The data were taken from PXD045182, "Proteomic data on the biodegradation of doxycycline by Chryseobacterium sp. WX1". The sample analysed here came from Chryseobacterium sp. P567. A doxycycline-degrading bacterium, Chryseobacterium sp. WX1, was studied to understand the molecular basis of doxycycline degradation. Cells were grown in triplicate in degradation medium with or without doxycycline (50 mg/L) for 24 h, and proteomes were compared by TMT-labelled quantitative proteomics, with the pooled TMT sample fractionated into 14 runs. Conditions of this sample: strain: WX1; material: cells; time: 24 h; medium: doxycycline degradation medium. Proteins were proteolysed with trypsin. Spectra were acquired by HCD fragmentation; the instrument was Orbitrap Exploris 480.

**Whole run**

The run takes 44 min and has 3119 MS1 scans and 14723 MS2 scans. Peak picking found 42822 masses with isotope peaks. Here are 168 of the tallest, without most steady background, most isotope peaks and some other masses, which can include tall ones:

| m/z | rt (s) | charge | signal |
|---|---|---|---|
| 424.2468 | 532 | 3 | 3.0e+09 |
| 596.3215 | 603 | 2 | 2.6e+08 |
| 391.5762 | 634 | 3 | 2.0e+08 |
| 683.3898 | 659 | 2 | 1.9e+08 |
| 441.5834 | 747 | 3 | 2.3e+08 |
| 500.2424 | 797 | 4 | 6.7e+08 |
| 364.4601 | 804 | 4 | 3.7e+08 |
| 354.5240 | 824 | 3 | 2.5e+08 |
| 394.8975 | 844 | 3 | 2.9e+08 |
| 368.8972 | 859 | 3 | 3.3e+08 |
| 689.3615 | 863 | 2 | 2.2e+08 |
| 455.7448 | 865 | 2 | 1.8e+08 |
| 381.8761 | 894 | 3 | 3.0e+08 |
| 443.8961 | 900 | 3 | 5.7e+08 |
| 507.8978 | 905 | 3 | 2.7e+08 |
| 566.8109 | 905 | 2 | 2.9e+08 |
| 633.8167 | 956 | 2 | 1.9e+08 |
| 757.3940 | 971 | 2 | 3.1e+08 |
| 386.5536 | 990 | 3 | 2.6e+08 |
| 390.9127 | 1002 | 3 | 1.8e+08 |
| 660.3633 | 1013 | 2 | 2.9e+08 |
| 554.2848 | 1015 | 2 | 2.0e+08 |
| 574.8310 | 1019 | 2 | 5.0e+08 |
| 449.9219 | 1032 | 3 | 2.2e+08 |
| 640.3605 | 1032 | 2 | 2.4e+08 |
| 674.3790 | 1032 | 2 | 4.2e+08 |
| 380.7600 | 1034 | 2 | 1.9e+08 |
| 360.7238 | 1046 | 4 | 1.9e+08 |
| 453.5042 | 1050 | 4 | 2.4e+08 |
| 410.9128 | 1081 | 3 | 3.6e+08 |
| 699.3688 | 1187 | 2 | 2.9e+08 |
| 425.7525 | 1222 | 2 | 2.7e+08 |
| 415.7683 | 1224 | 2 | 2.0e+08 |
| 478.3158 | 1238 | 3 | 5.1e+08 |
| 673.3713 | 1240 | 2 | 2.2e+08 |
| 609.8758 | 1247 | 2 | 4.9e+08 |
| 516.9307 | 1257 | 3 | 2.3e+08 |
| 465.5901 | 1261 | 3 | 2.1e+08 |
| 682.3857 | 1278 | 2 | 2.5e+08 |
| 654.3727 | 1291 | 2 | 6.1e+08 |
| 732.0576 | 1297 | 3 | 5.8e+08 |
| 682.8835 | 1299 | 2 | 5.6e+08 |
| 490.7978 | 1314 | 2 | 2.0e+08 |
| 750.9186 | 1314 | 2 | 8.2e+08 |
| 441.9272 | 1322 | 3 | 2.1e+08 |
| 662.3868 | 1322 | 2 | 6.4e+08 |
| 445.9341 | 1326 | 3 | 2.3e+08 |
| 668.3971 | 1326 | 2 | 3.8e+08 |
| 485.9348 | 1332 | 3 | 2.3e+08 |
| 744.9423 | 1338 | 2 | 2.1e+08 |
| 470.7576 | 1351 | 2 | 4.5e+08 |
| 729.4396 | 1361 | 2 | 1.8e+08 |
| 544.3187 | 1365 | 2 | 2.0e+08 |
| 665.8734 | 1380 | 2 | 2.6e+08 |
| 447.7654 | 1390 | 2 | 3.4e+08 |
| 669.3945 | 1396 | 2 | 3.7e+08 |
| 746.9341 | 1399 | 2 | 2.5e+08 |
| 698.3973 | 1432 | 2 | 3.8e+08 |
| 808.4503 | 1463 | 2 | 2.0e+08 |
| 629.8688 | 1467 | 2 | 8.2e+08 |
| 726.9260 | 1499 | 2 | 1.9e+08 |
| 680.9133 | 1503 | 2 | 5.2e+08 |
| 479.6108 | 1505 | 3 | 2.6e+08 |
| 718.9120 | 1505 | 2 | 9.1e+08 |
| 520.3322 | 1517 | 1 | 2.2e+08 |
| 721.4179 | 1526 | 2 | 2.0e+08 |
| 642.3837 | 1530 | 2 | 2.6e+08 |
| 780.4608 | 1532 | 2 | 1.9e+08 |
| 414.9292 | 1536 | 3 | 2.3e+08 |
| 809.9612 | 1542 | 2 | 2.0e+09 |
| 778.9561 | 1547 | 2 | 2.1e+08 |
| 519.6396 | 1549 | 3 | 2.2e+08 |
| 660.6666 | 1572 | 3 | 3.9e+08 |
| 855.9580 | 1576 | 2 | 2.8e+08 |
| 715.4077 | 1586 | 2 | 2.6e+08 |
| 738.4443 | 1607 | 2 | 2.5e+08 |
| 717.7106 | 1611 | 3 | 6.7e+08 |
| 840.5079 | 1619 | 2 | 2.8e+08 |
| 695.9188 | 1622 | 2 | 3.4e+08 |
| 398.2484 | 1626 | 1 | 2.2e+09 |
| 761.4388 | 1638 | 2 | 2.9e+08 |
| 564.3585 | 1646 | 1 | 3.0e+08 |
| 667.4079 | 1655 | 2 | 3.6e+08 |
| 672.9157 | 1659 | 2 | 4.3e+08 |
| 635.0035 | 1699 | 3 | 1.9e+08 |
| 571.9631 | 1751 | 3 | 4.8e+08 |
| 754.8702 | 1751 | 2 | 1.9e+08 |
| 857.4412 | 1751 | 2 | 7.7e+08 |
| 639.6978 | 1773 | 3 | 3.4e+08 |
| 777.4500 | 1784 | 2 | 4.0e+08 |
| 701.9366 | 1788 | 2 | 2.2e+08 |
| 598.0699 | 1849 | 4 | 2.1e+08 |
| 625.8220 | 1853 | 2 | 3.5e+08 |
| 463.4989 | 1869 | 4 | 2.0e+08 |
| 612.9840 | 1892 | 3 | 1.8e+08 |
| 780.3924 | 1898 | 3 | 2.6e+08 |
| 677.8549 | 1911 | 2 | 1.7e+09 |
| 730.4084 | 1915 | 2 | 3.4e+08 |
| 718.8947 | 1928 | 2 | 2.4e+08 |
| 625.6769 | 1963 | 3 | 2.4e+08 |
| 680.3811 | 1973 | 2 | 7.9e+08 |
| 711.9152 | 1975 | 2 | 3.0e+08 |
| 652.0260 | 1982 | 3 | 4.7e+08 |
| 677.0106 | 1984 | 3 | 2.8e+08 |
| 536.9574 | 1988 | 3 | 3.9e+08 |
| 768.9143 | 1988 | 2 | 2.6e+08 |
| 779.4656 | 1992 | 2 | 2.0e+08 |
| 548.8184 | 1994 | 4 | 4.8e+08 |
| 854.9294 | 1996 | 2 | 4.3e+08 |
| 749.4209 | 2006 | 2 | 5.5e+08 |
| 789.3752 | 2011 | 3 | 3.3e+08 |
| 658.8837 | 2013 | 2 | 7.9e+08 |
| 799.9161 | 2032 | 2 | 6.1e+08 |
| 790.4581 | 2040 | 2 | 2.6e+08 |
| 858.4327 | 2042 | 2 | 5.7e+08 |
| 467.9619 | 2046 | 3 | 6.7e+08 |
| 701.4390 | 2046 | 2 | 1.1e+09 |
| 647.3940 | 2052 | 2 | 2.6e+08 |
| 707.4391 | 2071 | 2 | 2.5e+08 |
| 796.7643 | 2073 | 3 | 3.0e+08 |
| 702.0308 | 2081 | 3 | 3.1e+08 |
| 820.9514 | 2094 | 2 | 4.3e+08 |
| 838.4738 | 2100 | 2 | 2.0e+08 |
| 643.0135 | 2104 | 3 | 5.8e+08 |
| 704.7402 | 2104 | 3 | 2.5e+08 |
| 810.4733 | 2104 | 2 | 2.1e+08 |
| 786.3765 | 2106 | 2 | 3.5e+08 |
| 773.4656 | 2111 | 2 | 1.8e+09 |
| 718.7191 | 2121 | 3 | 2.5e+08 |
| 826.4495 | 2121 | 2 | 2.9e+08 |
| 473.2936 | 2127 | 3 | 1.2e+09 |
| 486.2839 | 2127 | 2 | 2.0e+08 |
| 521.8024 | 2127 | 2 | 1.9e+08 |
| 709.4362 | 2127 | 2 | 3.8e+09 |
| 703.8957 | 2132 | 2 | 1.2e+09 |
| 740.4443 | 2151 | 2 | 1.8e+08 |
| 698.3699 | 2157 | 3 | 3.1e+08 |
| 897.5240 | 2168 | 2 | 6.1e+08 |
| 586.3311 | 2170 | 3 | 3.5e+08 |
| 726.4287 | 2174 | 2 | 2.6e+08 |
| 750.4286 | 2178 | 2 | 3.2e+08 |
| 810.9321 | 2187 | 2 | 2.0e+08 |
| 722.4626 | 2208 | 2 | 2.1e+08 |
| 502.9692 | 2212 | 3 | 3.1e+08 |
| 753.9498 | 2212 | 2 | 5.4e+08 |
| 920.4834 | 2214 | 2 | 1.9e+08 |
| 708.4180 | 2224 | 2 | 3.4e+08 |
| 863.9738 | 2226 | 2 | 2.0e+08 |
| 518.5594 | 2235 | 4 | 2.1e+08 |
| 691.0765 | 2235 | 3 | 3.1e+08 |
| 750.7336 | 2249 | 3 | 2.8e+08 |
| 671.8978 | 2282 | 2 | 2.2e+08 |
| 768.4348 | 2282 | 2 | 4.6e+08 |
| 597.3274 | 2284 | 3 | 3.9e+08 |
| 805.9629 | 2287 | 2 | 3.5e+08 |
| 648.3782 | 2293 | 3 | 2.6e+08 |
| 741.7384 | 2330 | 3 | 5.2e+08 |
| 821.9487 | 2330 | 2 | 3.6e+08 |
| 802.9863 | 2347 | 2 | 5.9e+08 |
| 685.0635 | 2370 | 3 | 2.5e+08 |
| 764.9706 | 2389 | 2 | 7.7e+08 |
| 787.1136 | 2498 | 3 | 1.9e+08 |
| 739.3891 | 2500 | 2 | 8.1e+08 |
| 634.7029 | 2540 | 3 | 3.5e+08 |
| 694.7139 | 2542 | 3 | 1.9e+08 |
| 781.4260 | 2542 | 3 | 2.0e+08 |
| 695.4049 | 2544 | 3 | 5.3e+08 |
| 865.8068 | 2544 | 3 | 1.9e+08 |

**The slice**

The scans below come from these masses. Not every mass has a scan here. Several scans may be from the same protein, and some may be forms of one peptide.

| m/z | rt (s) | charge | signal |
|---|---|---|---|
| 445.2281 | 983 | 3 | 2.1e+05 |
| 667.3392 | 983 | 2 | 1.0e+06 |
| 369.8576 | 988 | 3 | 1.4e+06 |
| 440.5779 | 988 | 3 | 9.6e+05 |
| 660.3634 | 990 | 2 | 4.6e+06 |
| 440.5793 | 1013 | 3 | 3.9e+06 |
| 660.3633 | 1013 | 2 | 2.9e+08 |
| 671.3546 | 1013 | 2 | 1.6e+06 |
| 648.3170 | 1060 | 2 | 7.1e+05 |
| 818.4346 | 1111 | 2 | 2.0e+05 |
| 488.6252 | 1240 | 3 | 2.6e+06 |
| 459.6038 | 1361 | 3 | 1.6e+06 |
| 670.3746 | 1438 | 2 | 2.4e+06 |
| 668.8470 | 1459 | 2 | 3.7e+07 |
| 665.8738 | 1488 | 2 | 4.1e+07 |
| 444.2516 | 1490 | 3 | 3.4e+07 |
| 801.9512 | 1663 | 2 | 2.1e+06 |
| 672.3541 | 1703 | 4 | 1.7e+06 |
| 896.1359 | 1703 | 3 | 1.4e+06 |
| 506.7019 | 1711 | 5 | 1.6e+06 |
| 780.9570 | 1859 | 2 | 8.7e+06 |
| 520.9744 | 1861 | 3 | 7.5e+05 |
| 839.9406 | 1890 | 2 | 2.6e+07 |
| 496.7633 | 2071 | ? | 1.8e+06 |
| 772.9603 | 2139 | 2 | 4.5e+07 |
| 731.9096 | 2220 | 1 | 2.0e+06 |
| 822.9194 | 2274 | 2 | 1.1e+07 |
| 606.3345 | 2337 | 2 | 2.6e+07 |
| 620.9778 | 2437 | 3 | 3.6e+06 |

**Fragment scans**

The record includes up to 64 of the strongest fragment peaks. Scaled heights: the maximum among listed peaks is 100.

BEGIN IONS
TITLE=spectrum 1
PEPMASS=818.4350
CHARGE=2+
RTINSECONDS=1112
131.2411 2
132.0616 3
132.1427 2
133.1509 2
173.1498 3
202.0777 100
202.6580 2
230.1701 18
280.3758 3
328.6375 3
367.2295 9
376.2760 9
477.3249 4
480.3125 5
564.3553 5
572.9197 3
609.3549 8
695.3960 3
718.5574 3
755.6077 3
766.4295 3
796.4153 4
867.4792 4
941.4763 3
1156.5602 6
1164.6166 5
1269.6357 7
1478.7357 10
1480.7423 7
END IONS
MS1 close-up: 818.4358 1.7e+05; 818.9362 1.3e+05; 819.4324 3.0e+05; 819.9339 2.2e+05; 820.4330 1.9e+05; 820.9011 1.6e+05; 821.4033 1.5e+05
Peak identities: 376.2760 y1+ +K(+229.16) | 477.3249 y2+ +T | 564.3553 y3+ +S | 695.3960 y4+ +M | 766.4295 y5+ +A | 867.4792 y6+ +T | 1156.5602 y8+ +EC(+57.02) | 1269.6357 y9+ +L | 367.2295 b1+ +(+229.16)-H | 480.3125 b2+ +L | 609.3549 b3+ +E | 941.4763 b6+ +C(+57.02)TA | 230.1701 intact tag
What it could be: {"(+229.16)-HLEC(+57.02)TAMSTK(+229.16)": "99%"}
Protein: Cysteine--tRNA ligase (cysS, A0AAD0YYJ4, Chryseobacterium indologenes)

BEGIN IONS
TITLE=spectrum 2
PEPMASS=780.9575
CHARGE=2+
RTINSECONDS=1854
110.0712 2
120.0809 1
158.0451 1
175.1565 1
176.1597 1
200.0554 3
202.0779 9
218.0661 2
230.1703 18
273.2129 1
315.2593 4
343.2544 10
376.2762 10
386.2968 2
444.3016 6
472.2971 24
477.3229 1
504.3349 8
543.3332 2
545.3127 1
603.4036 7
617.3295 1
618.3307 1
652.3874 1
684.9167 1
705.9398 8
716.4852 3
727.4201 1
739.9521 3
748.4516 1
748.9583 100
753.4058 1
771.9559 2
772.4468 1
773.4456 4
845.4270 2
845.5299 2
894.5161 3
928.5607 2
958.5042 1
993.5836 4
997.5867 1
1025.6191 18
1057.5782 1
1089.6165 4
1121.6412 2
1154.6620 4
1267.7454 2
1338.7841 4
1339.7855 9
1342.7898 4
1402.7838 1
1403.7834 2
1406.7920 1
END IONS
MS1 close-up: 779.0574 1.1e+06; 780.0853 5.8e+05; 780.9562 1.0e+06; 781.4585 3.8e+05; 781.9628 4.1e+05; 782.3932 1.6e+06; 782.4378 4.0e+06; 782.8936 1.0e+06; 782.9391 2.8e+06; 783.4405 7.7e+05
Peak identities: 376.2762 y1+ +K(+229.16) | 504.3349 y2+ +Q | 603.4036 y3+ +V | 716.4852 y4+ +I | 845.5299 y5+ +E | 1089.6165 y7+ +PM(+15.99) | 545.3127 y7++ | 343.2544 b1+ +(+229.16)-L | 472.2971 b2+ +E | 845.4270 b5+ +PM(+15.99)E | 958.5042 b6+ +I | 1057.5782 b7+ +V | 928.5607 y6-CH4SO+ | 1025.6191 y7-CH4SO+ | 1154.6620 y8-CH4SO+ | 652.3874 b4-CH4SO+ | 894.5161 b6-CH4SO+ | 993.5836 b7-CH4SO+ | 1121.6412 b8-CH4SO+ | 315.2593 a1+ | 444.3016 a2+ | 748.9583 prec-CH4SO++ | 771.9559 prec-H2O++ | 772.4468 prec-NH3++ | 230.1703 intact tag
What it could be: {"(+229.16)-LEPM(+15.99)EIVQK(+229.16)": "99%"}
Protein: Cysteine--tRNA ligase (cysS, A0AAD0YYJ4, Chryseobacterium indologenes)

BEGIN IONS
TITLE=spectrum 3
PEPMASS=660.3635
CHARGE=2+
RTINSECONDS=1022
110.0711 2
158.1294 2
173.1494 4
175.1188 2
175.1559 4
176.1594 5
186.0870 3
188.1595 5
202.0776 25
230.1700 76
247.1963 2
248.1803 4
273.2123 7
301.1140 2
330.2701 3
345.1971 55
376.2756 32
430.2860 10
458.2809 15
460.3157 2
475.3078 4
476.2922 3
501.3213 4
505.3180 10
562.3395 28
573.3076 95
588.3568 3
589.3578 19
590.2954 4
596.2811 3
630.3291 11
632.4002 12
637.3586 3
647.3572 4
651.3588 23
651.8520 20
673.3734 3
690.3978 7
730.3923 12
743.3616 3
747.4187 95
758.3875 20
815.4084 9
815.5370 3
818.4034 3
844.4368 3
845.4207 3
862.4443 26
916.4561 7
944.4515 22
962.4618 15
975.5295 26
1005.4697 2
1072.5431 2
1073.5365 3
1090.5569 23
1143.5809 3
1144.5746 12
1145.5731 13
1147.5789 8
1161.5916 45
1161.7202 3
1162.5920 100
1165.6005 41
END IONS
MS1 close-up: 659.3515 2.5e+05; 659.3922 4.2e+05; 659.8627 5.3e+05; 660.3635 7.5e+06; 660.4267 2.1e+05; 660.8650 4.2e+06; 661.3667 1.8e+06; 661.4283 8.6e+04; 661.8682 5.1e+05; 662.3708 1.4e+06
Peak identities: 376.2756 y1+ +K(+229.16) | 505.3180 y2+ +E | 562.3395 y3+ +G | 690.3978 y4+ +Q | 747.4187 y5+ +G | 862.4443 y6+ +D | 975.5295 y7+ +L | 345.1971 b1+ +(+229.16)-D | 458.2809 b2+ +L | 573.3076 b3+ +D | 630.3291 b4+ +G | 758.3875 b5+ +Q | 815.4084 b6+ +G | 944.4515 b7+ +E | 673.3734 y4-NH3+ | 730.3923 y5-NH3+ | 844.4368 y6-H2O+ | 845.4207 y6-NH3+ | 430.2860 a2+ | 916.4561 a7+ | 651.3588 prec-H2O++ | 651.8520 prec-NH3++ | 186.0870 int. GQ | 301.1140 int. DGQ | 230.1700 intact tag
What it could be: {"(+229.16)-DLDGQGEK(+229.16)": "99%"}
Protein: Cysteine--tRNA ligase (cysS, A0AAD0YYJ4, Chryseobacterium indologenes)

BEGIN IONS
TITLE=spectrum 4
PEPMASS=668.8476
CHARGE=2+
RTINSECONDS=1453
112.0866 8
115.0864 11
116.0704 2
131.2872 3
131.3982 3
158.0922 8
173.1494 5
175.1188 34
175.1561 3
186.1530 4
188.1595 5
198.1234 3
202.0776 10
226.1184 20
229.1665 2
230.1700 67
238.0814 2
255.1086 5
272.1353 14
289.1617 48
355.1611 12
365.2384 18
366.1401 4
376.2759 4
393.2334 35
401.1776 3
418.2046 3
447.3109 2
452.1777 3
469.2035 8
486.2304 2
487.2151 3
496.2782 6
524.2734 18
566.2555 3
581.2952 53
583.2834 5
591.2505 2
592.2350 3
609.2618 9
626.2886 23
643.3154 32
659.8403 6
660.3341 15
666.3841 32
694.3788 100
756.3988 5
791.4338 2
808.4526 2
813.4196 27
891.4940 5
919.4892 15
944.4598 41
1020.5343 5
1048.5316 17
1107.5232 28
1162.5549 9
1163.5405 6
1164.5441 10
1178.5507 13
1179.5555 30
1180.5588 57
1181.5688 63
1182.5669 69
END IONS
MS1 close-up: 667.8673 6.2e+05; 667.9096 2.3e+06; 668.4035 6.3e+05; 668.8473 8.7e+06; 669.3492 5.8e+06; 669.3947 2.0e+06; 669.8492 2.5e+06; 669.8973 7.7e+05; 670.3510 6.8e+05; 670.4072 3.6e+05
Peak identities: 175.1188 y1+ +R | 289.1617 y2+ +N | 418.2046 y3+ +E | 643.3154 y5+ +PQ | 756.3988 y6+ +L | 813.4196 y7+ +G | 944.4598 y8+ +M | 393.2334 b1+ +(+229.16)-Y | 524.2734 b2+ +M | 581.2952 b3+ +G | 694.3788 b4+ +L | 791.4338 b5+ +P | 919.4892 b6+ +Q | 1048.5316 b7+ +E | 158.0922 y1-NH3+ | 272.1353 y2-NH3+ | 401.1776 y3-NH3+ | 626.2886 y5-NH3+ | 365.2384 a1+ | 496.2782 a2+ | 666.3841 a4+ | 891.4940 a6+ | 1020.5343 a7+ | 659.8403 prec-H2O++ | 660.3341 prec-NH3++ | 198.1234 int. PQ-CO | 226.1184 int. PQ | 355.1611 int. PQE | 469.2035 int. PQEN | 112.0866 imm R-NH3 | 230.1700 intact tag
What it could be: {"(+229.16)-YMGLPQENR": "99%"}
Protein: S9 family peptidase (EG352_03695, A0AAD0YT39, Chryseobacterium indologenes)

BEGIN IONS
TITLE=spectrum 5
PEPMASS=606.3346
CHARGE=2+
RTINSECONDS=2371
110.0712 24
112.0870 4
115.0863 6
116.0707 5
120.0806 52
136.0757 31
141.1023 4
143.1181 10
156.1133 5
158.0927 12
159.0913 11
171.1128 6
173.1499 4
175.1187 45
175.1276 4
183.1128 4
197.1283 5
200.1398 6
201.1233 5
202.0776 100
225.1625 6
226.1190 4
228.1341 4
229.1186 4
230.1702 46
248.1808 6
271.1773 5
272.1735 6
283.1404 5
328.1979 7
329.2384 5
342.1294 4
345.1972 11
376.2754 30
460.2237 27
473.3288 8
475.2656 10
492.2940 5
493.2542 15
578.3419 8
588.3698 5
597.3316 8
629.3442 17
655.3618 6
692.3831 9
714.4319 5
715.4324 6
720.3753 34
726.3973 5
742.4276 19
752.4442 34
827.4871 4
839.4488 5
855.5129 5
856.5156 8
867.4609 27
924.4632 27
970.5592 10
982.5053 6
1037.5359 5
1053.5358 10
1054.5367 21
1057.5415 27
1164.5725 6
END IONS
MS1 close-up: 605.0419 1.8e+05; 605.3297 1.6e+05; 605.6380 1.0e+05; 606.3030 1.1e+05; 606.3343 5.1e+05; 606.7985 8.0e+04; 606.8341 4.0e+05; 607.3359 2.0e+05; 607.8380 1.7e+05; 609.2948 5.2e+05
Peak identities: 175.1187 y1+ +R | 492.2940 y4+ +FGL | 752.4442 y6+ +FI | 345.1972 b1+ +(+229.16)-D | 460.2237 b2+ +D | 720.3753 b4+ +FI | 924.4632 b6+ +FG | 158.0927 y1-NH3+ | 271.1773 y2-NH3+ | 328.1979 y3-NH3+ | 475.2656 y4-NH3+ | 692.3831 a4+ | 597.3316 prec-H2O++ | 112.0870 imm R-NH3 | 120.0806 imm F | 230.1702 intact tag
What it could be: {"(+229.16)-DDFIFGLR": "99%"}
Protein: 23S rRNA (Guanosine(2251)-2'-O)-methyltransferase RlmB (rlmB, A0A411DJB4, Chryseobacterium indologenes)

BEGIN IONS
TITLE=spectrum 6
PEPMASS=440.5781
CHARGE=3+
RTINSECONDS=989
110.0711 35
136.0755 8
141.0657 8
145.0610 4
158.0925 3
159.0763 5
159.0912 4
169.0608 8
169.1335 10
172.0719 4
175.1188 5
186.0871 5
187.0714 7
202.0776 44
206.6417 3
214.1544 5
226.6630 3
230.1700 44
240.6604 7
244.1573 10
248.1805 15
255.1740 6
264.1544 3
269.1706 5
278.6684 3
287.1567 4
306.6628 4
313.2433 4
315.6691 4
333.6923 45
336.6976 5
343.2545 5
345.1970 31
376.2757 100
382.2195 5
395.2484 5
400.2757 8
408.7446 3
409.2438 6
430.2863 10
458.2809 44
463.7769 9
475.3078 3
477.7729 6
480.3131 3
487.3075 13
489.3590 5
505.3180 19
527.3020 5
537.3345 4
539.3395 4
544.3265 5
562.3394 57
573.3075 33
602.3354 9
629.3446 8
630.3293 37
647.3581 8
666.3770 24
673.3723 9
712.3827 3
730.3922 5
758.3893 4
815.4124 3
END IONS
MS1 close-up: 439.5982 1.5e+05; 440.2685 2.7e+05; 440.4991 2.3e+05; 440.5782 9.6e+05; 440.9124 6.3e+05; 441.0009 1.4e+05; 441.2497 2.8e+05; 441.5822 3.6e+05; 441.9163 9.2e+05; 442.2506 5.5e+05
The same neutral mass as scan 3, at another charge. Recurring here: that scan's b2+, b3+, b4+, b5+, b6+, y1+, y2+ and y3+.
Peak identities: 376.2757 y1+ +K(+229.16) | 505.3180 y2+ +E | 562.3394 y3+ +G | 345.1970 b1+ +(+229.16)-D | 458.2809 b2+ +L | 573.3075 b3+ +D | 630.3293 b4+ +G | 758.3893 b5+ +Q | 815.4124 b6+ +G | 487.3075 y2-H2O+ | 244.1573 y2-H2O++ | 544.3265 y3-H2O+ | 673.3723 y4-NH3+ | 336.6976 y4-H2O++ | 730.3922 y5-NH3+ | 430.2863 a2+ | 602.3354 a4+ | 158.0925 int. GQ-CO | 159.0763 int. GE-CO | 169.0608 int. GE-H2O | 186.0871 int. GQ | 187.0714 int. GE | 230.1700 intact tag
What it could be: {"(+229.16)-DLDGQGEK(+229.16)": "99%"}
Protein: Cysteine--tRNA ligase (cysS, A0AAD0YYJ4, Chryseobacterium indologenes)

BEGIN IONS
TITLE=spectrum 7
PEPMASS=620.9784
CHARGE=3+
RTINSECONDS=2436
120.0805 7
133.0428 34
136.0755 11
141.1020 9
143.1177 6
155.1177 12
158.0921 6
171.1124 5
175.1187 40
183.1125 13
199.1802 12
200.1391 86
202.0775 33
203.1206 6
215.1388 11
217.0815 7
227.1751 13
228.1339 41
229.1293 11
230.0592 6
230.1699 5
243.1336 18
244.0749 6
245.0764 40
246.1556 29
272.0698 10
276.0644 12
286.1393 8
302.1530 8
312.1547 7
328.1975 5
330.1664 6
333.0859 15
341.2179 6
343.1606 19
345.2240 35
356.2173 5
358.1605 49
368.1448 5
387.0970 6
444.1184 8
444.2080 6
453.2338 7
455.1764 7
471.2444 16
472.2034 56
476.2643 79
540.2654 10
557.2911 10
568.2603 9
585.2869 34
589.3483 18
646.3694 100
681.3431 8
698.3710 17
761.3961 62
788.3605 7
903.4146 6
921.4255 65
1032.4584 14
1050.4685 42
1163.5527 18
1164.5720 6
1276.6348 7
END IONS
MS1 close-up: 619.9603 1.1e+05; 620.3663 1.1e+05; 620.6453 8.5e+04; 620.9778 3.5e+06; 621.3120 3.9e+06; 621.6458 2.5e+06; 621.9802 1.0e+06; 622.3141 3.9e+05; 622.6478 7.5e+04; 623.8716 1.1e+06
Peak identities: 175.1187 y1+ +R | 246.1556 y2+ +A | 345.2240 y3+ +V | 476.2643 y4+ +M | 589.3483 y5+ +L | 646.3694 y6+ +G | 761.3961 y7+ +D | 921.4255 y8+ +C(+57.02) | 1050.4685 y9+ +E | 1163.5527 y10+ +L | 1276.6348 y11+ +L | 228.1339 b2+ +NI | 343.1606 b3+ +D | 472.2034 b4+ +E | 585.2869 b5+ +I | 698.3710 b6+ +L | 158.0921 y1-NH3+ | 229.1293 y2-NH3+ | 328.1975 y3-NH3+ | 903.4146 y8-H2O+ | 1032.4584 y9-H2O+ | 455.1764 b4-NH3+ | 568.2603 b5-NH3+ | 681.3431 b6-NH3+ | 200.1391 a2+ | 444.2080 a4+ | 557.2911 a5+ | 143.1177 int. GL-CO | 171.1124 int. GL | 199.1802 int. IL-CO | 215.1388 int. EI-CO | 217.0815 int. DE-CO | 227.1751 int. IL | 243.1336 int. EI | 245.0764 int. DE | 276.0644 int. C(+57.02)D | 286.1393 int. DGL | 302.1530 int. GLM | 333.0859 int. C(+57.02)DG | 356.2173 int. EIL | 358.1605 int. IDE | 471.2444 int. IDEI | 133.0428 imm C(cam)
What it could be: {"NIDEILLEC(+57.02)DGLMVAR": "99%"}
Protein: Pyruvate kinase (pyk, A0A411DI40, Chryseobacterium indologenes)

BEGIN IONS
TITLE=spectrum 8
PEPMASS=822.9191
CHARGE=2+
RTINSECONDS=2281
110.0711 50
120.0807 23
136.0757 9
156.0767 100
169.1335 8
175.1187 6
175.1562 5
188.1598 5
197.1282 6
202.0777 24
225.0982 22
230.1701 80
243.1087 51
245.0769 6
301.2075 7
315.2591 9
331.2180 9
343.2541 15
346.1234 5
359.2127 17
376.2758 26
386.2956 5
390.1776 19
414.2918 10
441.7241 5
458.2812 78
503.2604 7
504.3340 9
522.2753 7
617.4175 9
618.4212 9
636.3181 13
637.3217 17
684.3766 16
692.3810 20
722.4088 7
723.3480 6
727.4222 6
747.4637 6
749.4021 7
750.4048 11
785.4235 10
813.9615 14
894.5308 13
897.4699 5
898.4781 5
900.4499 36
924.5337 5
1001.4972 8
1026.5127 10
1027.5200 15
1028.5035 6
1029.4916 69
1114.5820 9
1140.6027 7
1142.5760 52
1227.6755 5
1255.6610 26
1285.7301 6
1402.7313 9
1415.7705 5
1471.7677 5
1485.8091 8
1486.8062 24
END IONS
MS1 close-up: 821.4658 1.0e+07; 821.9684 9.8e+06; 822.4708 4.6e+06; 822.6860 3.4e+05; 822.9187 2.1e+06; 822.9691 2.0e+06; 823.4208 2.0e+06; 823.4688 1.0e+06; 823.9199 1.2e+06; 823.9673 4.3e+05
Peak identities: 156.0767 y1+ +H | 243.1087 y2+ +S | 390.1776 y3+ +F | 503.2604 y4+ +L | 343.2541 b1+ +(+229.16)-I | 458.2812 b2+ +D | 684.3766 b4+ +PE | 785.4235 b5+ +T | 900.4499 b6+ +D | 1029.4916 b7+ +E | 1142.5760 b8+ +L | 1255.6610 b9+ +L | 1402.7313 b10+ +F | 225.0982 y2-H2O+ | 315.2591 a1+ | 1001.4972 a7+ | 1114.5820 a8+ | 245.0769 int. DE | 346.1234 int. ETD | 110.0711 imm H | 120.0807 imm F | 230.1701 intact tag
What it could be: {"(+229.16)-IDPETDELLFSH": "99%"}
Protein: Long-chain fatty acid--CoA ligase (EU348_10520, A0A411DMK1, Chryseobacterium indologenes)

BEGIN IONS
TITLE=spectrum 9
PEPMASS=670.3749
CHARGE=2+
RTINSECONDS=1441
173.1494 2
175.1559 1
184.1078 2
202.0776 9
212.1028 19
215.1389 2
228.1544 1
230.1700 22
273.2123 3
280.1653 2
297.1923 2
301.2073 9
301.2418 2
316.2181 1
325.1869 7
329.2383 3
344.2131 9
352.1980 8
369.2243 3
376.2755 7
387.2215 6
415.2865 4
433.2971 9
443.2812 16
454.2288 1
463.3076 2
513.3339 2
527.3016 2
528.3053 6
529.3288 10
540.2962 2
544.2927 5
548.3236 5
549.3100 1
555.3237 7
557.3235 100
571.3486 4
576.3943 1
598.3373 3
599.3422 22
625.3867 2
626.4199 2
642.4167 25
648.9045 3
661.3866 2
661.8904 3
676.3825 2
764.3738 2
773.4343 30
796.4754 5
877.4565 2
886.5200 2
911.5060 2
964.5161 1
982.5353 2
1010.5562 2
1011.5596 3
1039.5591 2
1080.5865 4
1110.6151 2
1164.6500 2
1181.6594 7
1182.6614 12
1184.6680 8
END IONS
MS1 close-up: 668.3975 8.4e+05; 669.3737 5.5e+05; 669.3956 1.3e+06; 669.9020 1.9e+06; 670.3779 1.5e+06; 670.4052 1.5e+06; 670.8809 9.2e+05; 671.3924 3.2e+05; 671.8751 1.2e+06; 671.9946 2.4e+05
Peak identities: 376.2755 y1+ +K(+229.16) | 433.2971 y2+ +G | 548.3236 y3+ +D | 676.3825 y4+ +Q | 773.4343 y5+ +P | 387.2215 y5++ | 886.5200 y6+ +L | 549.3100 y8++ +PN | 454.2288 b4+ | 415.2865 y2-H2O+ | 1080.5865 y8-NH3+ | 215.1389 a2+ | 230.1700 intact tag
What it could be: {"ELPNLPQDGK(+229.16)": "99%"}
Protein: Dihydrolipoyl dehydrogenase (lpdA, A0A411DMB2, Chryseobacterium indologenes)

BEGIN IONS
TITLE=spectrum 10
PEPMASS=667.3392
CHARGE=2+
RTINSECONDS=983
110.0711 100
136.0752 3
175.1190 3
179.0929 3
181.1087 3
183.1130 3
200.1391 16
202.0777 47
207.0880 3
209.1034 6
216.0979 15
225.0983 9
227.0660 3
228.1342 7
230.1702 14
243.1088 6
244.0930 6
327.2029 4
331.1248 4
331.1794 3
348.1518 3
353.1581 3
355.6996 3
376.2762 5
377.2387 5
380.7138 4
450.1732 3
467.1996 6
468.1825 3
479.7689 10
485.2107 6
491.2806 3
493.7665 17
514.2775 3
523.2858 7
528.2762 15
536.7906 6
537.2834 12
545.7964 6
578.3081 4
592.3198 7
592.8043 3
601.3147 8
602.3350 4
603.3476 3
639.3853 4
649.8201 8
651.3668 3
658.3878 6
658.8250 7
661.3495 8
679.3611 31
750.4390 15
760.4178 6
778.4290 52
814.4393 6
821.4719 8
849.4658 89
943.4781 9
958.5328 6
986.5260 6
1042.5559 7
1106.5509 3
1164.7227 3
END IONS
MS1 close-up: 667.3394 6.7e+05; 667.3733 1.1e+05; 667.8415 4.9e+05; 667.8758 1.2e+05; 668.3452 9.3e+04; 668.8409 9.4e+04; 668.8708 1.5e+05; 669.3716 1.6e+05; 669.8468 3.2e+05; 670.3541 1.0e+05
Peak identities: 348.1518 y3+ +SQN | 485.2107 y4+ +H | 377.2387 b1+ +(+229.16)-F | 491.2806 b3+ +GG | 679.3611 b5+ +TS | 778.4290 b6+ +V | 849.4658 b7+ +A | 986.5260 b8+ +H | 493.7665 b8++ | 537.2834 b9++ +S | 601.3147 b10++ +Q | 243.1088 y2-H2O+ | 244.0930 y2-NH3+ | 331.1248 y3-NH3+ | 467.1996 y4-H2O+ | 468.1825 y4-NH3+ | 661.3495 b5-H2O+ | 760.4178 b6-H2O+ | 528.2762 b9-H2O++ | 592.8043 b10-NH3++ | 651.3668 a5+ | 750.4390 a6+ | 821.4719 a7+ | 958.5328 a8+ | 658.8250 prec-NH3++ | 181.1087 int. AH-CO | 207.0880 int. HS-H2O | 209.1034 int. AH | 216.0979 int. SQ | 225.0983 int. HS | 353.1581 int. HSQ | 110.0711 imm H | 230.1702 intact tag
What it could be: {"(+229.16)-FGGTSVAHSQN": "99%"}
Protein: Bifunctional aspartate kinase/homoserine dehydrogenase I (thrA, A0A411DK89, Chryseobacterium indologenes)

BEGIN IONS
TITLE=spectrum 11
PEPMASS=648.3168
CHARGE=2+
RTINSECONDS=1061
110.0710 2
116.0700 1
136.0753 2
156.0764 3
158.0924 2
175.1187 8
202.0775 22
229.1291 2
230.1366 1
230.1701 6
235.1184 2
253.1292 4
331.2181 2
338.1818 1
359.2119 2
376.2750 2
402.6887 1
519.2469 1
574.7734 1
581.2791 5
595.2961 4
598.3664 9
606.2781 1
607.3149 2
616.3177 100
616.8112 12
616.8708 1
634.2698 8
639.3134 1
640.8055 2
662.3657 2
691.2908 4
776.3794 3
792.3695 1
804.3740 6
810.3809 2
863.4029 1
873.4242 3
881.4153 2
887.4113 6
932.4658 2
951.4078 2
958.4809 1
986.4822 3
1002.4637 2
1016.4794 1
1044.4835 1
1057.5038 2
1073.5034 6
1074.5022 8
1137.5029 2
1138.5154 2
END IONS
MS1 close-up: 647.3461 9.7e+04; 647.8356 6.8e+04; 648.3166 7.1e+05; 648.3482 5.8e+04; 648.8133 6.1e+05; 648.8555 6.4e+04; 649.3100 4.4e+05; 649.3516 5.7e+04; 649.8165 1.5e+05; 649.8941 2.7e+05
Peak identities: 175.1187 y1+ +R | 662.3657 y6+ | 359.2119 b1+ +(+229.16)-E | 519.2469 b2+ +C(+57.02) | 634.2698 b3+ +D | 691.2908 b4+ +G | 804.3740 b5+ +L | 951.4078 b6+ +M(+15.99) | 158.0924 y1-NH3+ | 229.1291 y2-NH3+ | 598.3664 y6-CH4SO+ | 873.4242 y8-CH4SO+ | 887.4113 b6-CH4SO+ | 986.4822 b7-CH4SO+ | 331.2181 a1+ | 606.2781 a3+ | 776.3794 a5+ | 616.3177 prec-CH4SO++ | 639.3134 prec-H2O++ | 230.1701 intact tag
What it could be: {"(+229.16)-EC(+57.02)DGLM(+15.99)VAR": "99%"}
Protein: Pyruvate kinase (pyk, A0A411DI40, Chryseobacterium indologenes)

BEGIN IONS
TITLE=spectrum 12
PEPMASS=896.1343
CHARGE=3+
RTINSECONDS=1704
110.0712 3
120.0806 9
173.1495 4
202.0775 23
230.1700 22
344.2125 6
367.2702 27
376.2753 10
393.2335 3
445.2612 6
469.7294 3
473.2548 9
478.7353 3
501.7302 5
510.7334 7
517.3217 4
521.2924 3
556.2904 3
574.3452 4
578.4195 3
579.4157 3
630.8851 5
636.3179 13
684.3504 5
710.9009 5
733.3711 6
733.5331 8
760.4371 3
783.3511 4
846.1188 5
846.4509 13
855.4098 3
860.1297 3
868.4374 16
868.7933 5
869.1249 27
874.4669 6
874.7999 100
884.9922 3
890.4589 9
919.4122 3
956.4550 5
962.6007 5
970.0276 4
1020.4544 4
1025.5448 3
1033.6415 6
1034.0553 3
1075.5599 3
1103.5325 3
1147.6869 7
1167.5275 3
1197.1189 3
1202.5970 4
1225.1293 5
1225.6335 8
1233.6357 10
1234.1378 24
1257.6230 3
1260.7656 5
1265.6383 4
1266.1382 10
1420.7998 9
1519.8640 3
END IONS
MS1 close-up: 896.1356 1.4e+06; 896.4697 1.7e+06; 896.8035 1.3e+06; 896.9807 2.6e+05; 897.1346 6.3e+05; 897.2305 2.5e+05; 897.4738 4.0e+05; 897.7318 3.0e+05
Peak identities: 376.2753 y1+ +K(+229.16) | 733.5331 y2+ +K(+229.16) | 367.2702 y2++ | 962.6007 y4+ +ND | 1033.6415 y5+ +A | 517.3217 y5++ | 1147.6869 y6+ +N | 574.3452 y6++ | 1260.7656 y7+ +L | 630.8851 y7++ | 1420.7998 y8+ +C(+57.02) | 710.9009 y8++ | 1519.8640 y9+ +V | 760.4371 y9++ | 970.0276 y13++ | 1034.0553 y14++ +Q | 344.2125 b1+ +(+229.16)-N | 473.2548 b2+ +E | 919.4122 b6+ | 1020.4544 b7+ +T | 1167.5275 b8+ +F | 1025.5448 y14-NH3++ | 556.2904 b3-CH4SO+ | 684.3504 b4-CH4SO+ | 855.4098 b6-CH4SO+ | 1103.5325 b8-CH4SO+ | 1202.5970 b9-CH4SO+ | 445.2612 a2+ | 874.7999 prec-CH4SO+++ | 890.4589 prec-NH3+++ | 120.0806 imm F | 230.1700 intact tag
What it could be: {"(+229.16)-NEM(+15.99)QGNTFVC(+57.02)LNANDK(+229.16)K(+229.16)": "99%"}
Protein: Long-chain fatty acid--CoA ligase (EU348_10520, A0A411DMK1, Chryseobacterium indologenes)

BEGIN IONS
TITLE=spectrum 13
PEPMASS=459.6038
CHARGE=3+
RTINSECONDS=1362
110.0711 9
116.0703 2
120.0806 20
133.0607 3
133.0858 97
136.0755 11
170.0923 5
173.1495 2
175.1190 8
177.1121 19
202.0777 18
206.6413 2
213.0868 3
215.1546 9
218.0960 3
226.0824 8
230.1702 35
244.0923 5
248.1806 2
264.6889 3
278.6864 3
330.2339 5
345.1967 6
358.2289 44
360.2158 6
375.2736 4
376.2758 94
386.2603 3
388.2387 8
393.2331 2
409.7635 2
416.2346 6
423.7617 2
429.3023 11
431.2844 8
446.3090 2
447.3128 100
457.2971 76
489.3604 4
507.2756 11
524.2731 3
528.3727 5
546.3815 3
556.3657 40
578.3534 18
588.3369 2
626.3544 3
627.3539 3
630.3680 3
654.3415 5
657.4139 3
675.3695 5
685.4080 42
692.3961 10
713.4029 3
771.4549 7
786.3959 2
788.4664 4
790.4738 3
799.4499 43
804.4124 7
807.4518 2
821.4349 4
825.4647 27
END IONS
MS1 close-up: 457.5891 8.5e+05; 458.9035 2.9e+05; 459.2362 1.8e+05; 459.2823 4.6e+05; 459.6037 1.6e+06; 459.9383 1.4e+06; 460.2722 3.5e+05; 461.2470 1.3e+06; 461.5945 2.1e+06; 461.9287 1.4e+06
Peak identities: 376.2758 y1+ +K(+229.16) | 447.3128 y2+ +A | 578.3534 y3+ +M | 692.3961 y4+ +N | 821.4349 y5+ +E | 358.2289 b1+ +(+229.16)-Q | 457.2971 b2+ +V | 556.3657 b3+ +V | 685.4080 b4+ +E | 799.4499 b5+ +N | 675.3695 y4-NH3+ | 804.4124 y5-NH3+ | 330.2339 a1+ | 429.3023 a2+ | 528.3727 a3+ | 657.4139 a4+ | 771.4549 a5+ | 226.0824 int. EN-H2O | 244.0923 int. EN | 230.1702 intact tag
What it could be: {"(+229.16)-QVVENMAK(+229.16)": "99%"}
Protein: Pyruvate kinase (pyk, A0A411DI40, Chryseobacterium indologenes)

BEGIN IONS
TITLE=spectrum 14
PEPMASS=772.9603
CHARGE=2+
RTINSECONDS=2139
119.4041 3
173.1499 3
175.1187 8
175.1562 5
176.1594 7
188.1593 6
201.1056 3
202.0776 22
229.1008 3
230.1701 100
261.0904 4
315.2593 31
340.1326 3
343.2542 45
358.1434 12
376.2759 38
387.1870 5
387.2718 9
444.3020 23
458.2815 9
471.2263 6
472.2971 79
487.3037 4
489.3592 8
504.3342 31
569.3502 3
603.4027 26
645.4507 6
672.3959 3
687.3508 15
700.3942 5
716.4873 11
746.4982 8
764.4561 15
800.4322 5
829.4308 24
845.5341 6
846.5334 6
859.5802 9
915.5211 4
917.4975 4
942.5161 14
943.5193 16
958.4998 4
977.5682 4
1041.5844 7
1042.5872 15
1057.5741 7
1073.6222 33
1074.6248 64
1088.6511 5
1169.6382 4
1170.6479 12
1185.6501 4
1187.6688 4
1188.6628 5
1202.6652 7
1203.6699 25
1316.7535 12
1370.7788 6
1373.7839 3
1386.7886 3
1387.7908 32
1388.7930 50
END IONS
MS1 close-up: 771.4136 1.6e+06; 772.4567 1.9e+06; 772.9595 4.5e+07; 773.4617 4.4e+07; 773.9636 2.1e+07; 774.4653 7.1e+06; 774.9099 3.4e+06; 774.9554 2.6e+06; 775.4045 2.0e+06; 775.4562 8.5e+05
Compared with scan 2, the neutral mass is about 15.99 Da lighter. The peaks in common include scan 2's b1+, b2+, y1+, y2+, y3+, y4+ and y5+. Moved by the same mass: that scan's b5+ to 829.4308, b6+ to 942.5161, b7+ to 1041.5844, y7+ to 1073.6222.
Peak identities: 376.2759 y1+ +K(+229.16) | 504.3342 y2+ +Q | 603.4027 y3+ +V | 716.4873 y4+ +I | 845.5341 y5+ +E | 1073.6222 y7+ +PM | 1202.6652 y8+ +E | 343.2542 b1+ +(+229.16)-L | 472.2971 b2+ +E | 569.3502 b3+ +P | 700.3942 b4+ +M | 829.4308 b5+ +E | 942.5161 b6+ +I | 1041.5844 b7+ +V | 1169.6382 b8+ +Q | 487.3037 y2-NH3+ | 315.2593 a1+ | 444.3020 a2+ | 672.3959 a4+ | 201.1056 int. PM-CO | 229.1008 int. PM | 261.0904 int. ME | 340.1326 int. EPM-H2O | 358.1434 int. EPM | 471.2263 int. PMEI | 230.1701 intact tag | 846.5334 y5+ 13C | 943.5193 b6+ 13C
What it could be: {"(+229.16)-LEPMEIVQK(+229.16)": "99%"}
Protein: Cysteine--tRNA ligase (cysS, A0AAD0YYJ4, Chryseobacterium indologenes)
Looks chimeric with: (+229.16)-IDNDITGVLK(+229.16), charge 2, m/z 773.47; its peaks: 458.2815 b2+ | 489.3592 y2+ | 645.4507 y4+ | 687.3508 b4+ | 746.4982 y5+ | 800.4322 b5+ | 859.5802 y6+ | 958.4998 b7+ | 1057.5741 b8+ | 1088.6511 y8+

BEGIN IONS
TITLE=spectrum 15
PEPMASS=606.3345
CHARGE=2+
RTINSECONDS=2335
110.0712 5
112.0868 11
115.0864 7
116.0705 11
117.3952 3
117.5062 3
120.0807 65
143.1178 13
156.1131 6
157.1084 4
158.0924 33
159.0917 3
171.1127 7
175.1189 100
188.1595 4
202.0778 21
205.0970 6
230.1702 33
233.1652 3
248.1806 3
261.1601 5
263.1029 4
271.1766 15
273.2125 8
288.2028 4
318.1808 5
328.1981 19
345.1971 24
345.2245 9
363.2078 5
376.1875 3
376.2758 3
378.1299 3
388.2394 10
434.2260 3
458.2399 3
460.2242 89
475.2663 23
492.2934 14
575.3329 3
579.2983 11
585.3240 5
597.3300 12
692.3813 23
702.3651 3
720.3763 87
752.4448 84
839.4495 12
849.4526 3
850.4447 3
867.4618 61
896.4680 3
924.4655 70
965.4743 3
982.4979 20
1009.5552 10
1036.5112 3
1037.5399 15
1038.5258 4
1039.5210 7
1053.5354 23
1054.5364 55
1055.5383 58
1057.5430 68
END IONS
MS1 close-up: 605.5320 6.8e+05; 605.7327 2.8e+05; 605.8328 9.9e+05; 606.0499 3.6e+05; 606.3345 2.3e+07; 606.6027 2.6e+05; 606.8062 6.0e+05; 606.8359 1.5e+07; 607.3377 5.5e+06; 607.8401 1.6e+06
Same precursor as scan 5. Recurring here: that scan's b1+, b2+, b4+, b6+, y1+, y4+ and y6+.
Peak identities: 175.1189 y1+ +R | 288.2028 y2+ +L | 345.2245 y3+ +G | 492.2934 y4+ +F | 752.4448 y6+ +FI | 345.1971 b1+ +(+229.16)-D | 460.2242 b2+ +D | 720.3763 b4+ +FI | 924.4655 b6+ +FG | 157.1084 y1-H2O+ | 158.0924 y1-NH3+ | 271.1766 y2-NH3+ | 328.1981 y3-NH3+ | 475.2663 y4-NH3+ | 850.4447 y7-NH3+ | 702.3651 b4-H2O+ | 579.2983 a3+ | 692.3813 a4+ | 896.4680 a6+ | 597.3300 prec-H2O++ | 143.1178 int. GL-CO | 171.1127 int. GL | 205.0970 int. FG | 233.1652 int. FI-CO | 261.1601 int. FI | 263.1029 int. DF | 318.1808 int. IFG | 376.1875 int. DFI | 112.0868 imm R-NH3 | 120.0807 imm F | 230.1702 intact tag
What it could be: {"(+229.16)-DDFIFGLR": "99%"}
Protein: 23S rRNA (Guanosine(2251)-2'-O)-methyltransferase RlmB (rlmB, A0A411DJB4, Chryseobacterium indologenes)

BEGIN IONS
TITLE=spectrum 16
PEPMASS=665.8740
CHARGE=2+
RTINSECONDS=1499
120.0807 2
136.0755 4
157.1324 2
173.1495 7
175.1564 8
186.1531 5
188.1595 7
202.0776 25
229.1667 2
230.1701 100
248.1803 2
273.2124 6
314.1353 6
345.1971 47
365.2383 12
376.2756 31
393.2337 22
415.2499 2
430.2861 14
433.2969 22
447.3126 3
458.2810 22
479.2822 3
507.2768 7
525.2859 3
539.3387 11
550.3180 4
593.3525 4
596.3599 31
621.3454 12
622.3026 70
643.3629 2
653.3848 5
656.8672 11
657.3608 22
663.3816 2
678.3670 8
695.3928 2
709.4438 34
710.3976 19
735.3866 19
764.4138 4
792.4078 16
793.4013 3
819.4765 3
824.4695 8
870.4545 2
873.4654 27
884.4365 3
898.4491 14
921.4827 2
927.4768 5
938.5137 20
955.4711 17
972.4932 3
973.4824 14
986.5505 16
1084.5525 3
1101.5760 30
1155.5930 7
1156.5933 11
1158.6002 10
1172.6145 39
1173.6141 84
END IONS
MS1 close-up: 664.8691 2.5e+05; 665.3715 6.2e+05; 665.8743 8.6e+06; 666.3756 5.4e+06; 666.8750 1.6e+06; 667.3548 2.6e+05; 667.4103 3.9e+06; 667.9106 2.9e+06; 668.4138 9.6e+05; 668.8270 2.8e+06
Peak identities: 376.2756 y1+ +K(+229.16) | 433.2969 y2+ +G | 596.3599 y3+ +Y | 709.4438 y4+ +I | 824.4695 y5+ +D | 938.5137 y6+ +N | 393.2337 b1+ +(+229.16)-Y | 507.2768 b2+ +N | 622.3026 b3+ +D | 735.3866 b4+ +I | 898.4491 b5+ +Y | 955.4711 b6+ +G | 921.4827 y6-NH3+ | 365.2383 a1+ | 479.2822 a2+ | 870.4545 a5+ | 927.4768 a6+ | 656.8672 prec-H2O++ | 657.3608 prec-NH3++ | 136.0755 imm Y | 230.1701 intact tag
What it could be: {"(+229.16)-YNDIYGK(+229.16)": "85%"}
Protein: Uncharacterized protein (EU348_05625, A0A411DK28, Chryseobacterium indologenes)

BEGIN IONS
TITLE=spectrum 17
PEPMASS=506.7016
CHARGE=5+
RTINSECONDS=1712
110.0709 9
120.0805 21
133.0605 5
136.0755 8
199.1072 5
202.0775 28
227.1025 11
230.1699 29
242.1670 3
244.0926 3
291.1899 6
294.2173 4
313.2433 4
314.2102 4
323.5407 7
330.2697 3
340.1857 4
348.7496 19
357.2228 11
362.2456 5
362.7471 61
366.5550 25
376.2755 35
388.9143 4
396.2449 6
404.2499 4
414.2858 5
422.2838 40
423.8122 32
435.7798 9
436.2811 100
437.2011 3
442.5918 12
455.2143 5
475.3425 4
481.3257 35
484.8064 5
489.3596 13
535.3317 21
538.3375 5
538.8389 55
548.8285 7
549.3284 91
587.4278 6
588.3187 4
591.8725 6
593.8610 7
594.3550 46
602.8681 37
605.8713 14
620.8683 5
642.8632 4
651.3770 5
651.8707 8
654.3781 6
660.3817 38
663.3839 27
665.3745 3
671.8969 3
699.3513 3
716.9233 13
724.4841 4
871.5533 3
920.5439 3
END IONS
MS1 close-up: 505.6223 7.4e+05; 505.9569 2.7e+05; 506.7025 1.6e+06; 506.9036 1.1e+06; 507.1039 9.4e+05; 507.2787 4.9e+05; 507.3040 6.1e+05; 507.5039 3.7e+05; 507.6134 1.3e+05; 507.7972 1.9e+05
Peak identities: 376.2755 y1+ +K(+229.16) | 489.3596 y2+ +L | 423.8122 y3++ +K(+229.16) | 481.3257 y4++ +D | 538.8389 y5++ +D | 602.8681 y6++ +Q | 660.3817 y7++ +D | 716.9233 y8++ +L | 587.4278 b1+ +(+229.16)-K(+229.16) | 294.2173 b1++ | 724.4841 b2+ +H | 362.7471 b2++ | 242.1670 b2+++ | 871.5533 b3+ +F | 436.2811 b3++ | 291.1899 b3+++ | 484.8064 b4++ +P | 323.5407 b4+++ | 549.3284 b5++ +E | 366.5550 b5+++ | 605.8713 b6++ +L | 404.2499 b6+++ | 663.3839 b7++ +D | 442.5918 b7+++ | 593.8610 y6-H2O++ | 594.3550 y6-NH3++ | 651.3770 y7-H2O++ | 651.8707 y7-NH3++ | 654.3781 b7-H2O++ | 199.1072 int. PE-CO | 227.1025 int. PE | 244.0926 int. DQ | 340.1857 int. PEL | 455.2143 int. PELD | 588.3187 int. DDK(+229.16) | 110.0709 imm H | 120.0805 imm F | 230.1699 intact tag
What it could be: {"(+229.16)-K(+229.16)HFPELDQDDK(+229.16)LK(+229.16)": "99%"}
Protein: DUF2461 domain-containing protein (EU348_16965, A0A411DQZ2, Chryseobacterium indologenes)

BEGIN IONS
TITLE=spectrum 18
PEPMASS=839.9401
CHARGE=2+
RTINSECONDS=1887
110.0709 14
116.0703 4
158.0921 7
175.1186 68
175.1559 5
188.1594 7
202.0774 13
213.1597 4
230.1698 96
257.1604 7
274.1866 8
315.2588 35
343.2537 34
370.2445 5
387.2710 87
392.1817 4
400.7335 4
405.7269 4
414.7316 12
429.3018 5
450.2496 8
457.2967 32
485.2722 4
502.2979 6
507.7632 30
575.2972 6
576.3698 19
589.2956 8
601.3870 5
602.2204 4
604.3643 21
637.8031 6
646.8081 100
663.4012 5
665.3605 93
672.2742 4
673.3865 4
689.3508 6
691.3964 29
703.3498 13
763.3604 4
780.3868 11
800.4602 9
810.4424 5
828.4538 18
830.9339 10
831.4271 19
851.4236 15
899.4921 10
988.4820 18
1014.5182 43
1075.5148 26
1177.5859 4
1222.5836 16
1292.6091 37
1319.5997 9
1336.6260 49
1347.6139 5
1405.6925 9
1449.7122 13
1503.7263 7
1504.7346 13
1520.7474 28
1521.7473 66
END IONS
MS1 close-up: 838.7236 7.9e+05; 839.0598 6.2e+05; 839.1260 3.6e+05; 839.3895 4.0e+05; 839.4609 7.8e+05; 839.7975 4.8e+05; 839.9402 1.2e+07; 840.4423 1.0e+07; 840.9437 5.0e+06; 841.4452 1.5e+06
Peak identities: 175.1186 y1+ +R | 274.1866 y2+ +V | 387.2710 y3+ +L | 502.2979 y4+ +D | 665.3605 y5+ +Y | 780.3868 y6+ +D | 851.4236 y7+ +A | 988.4820 y8+ +H | 1075.5148 y9+ +S | 1222.5836 y10+ +F | 1336.6260 y11+ +N | 343.2537 b1+ +(+229.16)-I | 457.2967 b2+ +N | 604.3643 b3+ +F | 691.3964 b4+ +S | 828.4538 b5+ +H | 899.4921 b6+ +A | 450.2496 b6++ | 1014.5182 b7+ +D | 507.7632 b7++ | 1177.5859 b8+ +Y | 589.2956 b8++ | 1292.6091 b9+ +D | 646.8081 b9++ | 1405.6925 b10+ +L | 703.3498 b10++ | 158.0921 y1-NH3+ | 257.1604 y2-NH3+ | 370.2445 y3-NH3+ | 485.2722 y4-NH3+ | 763.3604 y6-NH3+ | 1319.5997 y11-NH3+ | 673.3865 b4-H2O+ | 810.4424 b5-H2O+ | 637.8031 b9-H2O++ | 315.2588 a1+ | 429.3018 a2+ | 576.3698 a3+ | 663.4012 a4+ | 800.4602 a5+ | 830.9339 prec-H2O++ | 831.4271 prec-NH3++ | 213.1597 int. LV | 392.1817 int. YDL | 110.0709 imm H | 230.1698 intact tag
What it could be: {"(+229.16)-INFSHADYDLVR": "99%"}
Protein: Pyruvate kinase (pyk, A0A411DI40, Chryseobacterium indologenes)

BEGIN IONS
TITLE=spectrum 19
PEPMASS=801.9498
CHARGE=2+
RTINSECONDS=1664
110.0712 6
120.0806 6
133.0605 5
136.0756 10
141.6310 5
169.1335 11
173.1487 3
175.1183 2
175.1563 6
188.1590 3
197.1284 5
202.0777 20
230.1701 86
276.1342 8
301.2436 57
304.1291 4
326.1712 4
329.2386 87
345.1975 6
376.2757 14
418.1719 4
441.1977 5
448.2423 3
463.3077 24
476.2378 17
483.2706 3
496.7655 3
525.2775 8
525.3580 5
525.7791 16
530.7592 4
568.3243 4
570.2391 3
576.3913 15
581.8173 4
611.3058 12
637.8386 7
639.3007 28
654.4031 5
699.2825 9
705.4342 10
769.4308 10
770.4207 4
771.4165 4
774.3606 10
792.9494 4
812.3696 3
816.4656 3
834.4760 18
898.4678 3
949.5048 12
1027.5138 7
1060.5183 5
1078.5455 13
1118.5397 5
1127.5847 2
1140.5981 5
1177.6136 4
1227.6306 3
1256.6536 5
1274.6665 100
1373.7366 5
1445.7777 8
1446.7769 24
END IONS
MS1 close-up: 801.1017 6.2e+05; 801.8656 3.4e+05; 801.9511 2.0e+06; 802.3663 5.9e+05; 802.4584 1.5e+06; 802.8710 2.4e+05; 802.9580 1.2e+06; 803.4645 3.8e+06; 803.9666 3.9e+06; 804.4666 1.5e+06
Peak identities: 376.2757 y1+ +K(+229.16) | 463.3077 y2+ +S | 576.3913 y3+ +I | 705.4342 y4+ +E | 834.4760 y5+ +E | 949.5048 y6+ +D | 1078.5455 y7+ +E | 1177.6136 y8+ +V | 1274.6665 y9+ +P | 637.8386 y9++ | 329.2386 b1+ +(+229.16)-V | 525.3580 b3+ +PV | 654.4031 b4+ +E | 769.4308 b5+ +D | 898.4678 b6+ +E | 1027.5138 b7+ +E | 1140.5981 b8+ +I | 1227.6306 b9+ +S | 816.4656 y5-H2O+ | 1256.6536 y9-H2O+ | 301.2436 a1+ | 792.9494 prec-H2O++ | 169.1335 int. PV-CO | 197.1284 int. PV | 326.1712 int. PVE | 441.1977 int. PVED | 570.2391 int. PVEDE | 699.2825 int. PVEDEE | 230.1701 intact tag
What it could be: {"(+229.16)-VPVEDEEISK(+229.16)": "99%"}
Protein: Dihydrolipoyl dehydrogenase (lpdA, A0A411DMB2, Chryseobacterium indologenes)

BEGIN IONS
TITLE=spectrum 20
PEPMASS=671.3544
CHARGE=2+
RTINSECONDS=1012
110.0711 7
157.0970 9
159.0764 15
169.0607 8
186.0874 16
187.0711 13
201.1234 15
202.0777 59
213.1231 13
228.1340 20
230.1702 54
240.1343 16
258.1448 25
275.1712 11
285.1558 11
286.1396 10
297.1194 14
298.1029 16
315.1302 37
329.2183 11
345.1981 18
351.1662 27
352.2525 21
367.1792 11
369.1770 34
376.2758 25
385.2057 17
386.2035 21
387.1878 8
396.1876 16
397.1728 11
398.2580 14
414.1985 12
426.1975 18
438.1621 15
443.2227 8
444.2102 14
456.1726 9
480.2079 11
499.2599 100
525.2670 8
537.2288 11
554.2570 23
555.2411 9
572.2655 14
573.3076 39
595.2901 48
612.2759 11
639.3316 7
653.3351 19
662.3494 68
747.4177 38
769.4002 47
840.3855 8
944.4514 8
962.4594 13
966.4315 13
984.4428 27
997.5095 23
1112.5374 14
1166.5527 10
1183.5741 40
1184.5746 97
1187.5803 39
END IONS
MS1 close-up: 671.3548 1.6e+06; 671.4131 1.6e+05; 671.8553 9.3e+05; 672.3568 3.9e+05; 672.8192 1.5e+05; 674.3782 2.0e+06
Peak identities: none made
What it could be: no confident match

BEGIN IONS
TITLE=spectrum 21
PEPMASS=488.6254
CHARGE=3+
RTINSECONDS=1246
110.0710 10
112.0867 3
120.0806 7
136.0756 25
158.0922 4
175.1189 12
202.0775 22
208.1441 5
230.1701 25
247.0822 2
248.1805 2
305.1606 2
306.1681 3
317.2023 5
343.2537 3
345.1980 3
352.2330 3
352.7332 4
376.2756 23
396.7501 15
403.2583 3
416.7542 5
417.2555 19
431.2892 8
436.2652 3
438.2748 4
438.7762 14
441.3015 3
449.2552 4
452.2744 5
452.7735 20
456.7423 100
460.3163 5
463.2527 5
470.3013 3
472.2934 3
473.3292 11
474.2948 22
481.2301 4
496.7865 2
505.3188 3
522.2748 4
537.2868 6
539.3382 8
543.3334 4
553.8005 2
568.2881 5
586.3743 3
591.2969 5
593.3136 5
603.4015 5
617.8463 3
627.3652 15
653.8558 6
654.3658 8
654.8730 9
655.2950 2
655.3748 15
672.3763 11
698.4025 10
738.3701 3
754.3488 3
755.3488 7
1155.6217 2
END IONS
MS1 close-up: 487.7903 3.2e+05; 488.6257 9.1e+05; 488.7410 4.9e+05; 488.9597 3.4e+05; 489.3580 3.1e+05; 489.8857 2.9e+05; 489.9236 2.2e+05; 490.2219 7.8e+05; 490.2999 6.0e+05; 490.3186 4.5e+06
Peak identities: 376.2756 y1+ +K(+229.16) | 473.3292 y2+ +P | 396.7501 y4++ +YR | 496.7865 y6++ +AE | 343.2537 b1+ +(+229.16)-I | 472.2934 b2+ +E | 543.3334 b3+ +A | 672.3763 b4+ +E | 654.3658 b4-H2O+ | 112.0867 imm R-NH3 | 136.0756 imm Y | 230.1701 intact tag
What it could be: {"(+229.16)-IEAEYRPK(+229.16)": "95%"}
Protein: Long-chain fatty acid--CoA ligase (EU348_10520, A0A411DMK1, Chryseobacterium indologenes)

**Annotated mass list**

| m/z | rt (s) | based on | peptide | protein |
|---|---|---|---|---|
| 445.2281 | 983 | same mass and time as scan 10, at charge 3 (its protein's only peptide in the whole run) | (+229.16)-FGGTSVAHSQN | thrA (rests on one peptide) |
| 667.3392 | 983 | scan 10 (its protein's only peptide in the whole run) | (+229.16)-FGGTSVAHSQN | thrA (rests on one peptide) |
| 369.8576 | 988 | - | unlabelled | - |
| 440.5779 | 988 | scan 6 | (+229.16)-DLDGQGEK(+229.16) | cysS |
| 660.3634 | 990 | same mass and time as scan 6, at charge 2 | (+229.16)-DLDGQGEK(+229.16) | cysS |
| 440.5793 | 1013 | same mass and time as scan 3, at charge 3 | (+229.16)-DLDGQGEK(+229.16) | cysS |
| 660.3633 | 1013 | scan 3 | (+229.16)-DLDGQGEK(+229.16) | cysS |
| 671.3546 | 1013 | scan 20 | unlabelled | - |
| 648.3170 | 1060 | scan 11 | (+229.16)-EC(+57.02)DGLM(+15.99)VAR | pyk |
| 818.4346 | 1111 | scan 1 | (+229.16)-HLEC(+57.02)TAMSTK(+229.16) | cysS |
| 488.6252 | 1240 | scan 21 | (+229.16)-IEAEYRPK(+229.16) | Long-chain fatty acid--CoA ligase (A0A411DMK1) |
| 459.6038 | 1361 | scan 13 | (+229.16)-QVVENMAK(+229.16) | pyk |
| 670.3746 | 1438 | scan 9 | ELPNLPQDGK(+229.16) | lpdA |
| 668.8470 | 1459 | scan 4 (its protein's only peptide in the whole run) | (+229.16)-YMGLPQENR | S9 family peptidase (A0AAD0YT39) (rests on one peptide) |
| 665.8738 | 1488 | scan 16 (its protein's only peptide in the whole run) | (+229.16)-YNDIYGK(+229.16) | Uncharacterized protein (A0A411DK28) (rests on one peptide) |
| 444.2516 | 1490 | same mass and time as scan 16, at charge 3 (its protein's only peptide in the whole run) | (+229.16)-YNDIYGK(+229.16) | Uncharacterized protein (A0A411DK28) (rests on one peptide) |
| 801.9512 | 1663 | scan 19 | (+229.16)-VPVEDEEISK(+229.16) | lpdA |
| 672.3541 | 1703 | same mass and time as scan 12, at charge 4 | (+229.16)-NEM(+15.99)QGNTFVC(+57.02)LNANDK(+229.16)K(+229.16) | Long-chain fatty acid--CoA ligase (A0A411DMK1) |
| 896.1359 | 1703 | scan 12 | (+229.16)-NEM(+15.99)QGNTFVC(+57.02)LNANDK(+229.16)K(+229.16) | Long-chain fatty acid--CoA ligase (A0A411DMK1) |
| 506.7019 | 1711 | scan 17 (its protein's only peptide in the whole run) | (+229.16)-K(+229.16)HFPELDQDDK(+229.16)LK(+229.16) | DUF2461 domain-containing protein (A0A411DQZ2) (rests on one peptide) |
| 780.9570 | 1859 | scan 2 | (+229.16)-LEPM(+15.99)EIVQK(+229.16) | cysS |
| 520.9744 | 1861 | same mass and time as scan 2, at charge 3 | (+229.16)-LEPM(+15.99)EIVQK(+229.16) | cysS |
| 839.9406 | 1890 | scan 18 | (+229.16)-INFSHADYDLVR | pyk |
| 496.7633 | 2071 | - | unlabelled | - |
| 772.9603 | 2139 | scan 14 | (+229.16)-LEPMEIVQK(+229.16) | cysS |
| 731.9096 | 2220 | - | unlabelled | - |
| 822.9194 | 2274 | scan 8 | (+229.16)-IDPETDELLFSH | Long-chain fatty acid--CoA ligase (A0A411DMK1) |
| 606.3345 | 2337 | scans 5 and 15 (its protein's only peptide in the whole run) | (+229.16)-DDFIFGLR | rlmB (rests on one peptide) |
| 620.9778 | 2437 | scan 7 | NIDEILLEC(+57.02)DGLMVAR | pyk |

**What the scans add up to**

- Scans 1, 2, 3, 6 and 14: 3 peptides of Cysteine--tRNA ligase (cysS, A0AAD0YYJ4, Chryseobacterium indologenes). These scans cover residues 94-102, 183-190 and 222-231 of its 488 residues.
- Scans 7, 11, 13 and 18: 4 peptides of Pyruvate kinase (pyk, A0A411DI40, Chryseobacterium indologenes). These scans cover residues 37-48, 233-248 and 327-334 of its 481 residues.
- Scans 8, 12 and 21: 3 peptides of Long-chain fatty acid--CoA ligase (EU348_10520, A0A411DMK1, Chryseobacterium indologenes). These scans cover residues 82-89, 311-322 and 387-403 of its 462 residues.
- Scans 9 and 19: 2 peptides of Dihydrolipoyl dehydrogenase (lpdA, A0A411DMB2, Chryseobacterium indologenes). These scans cover residues 147-156 and 207-216 of its 462 residues.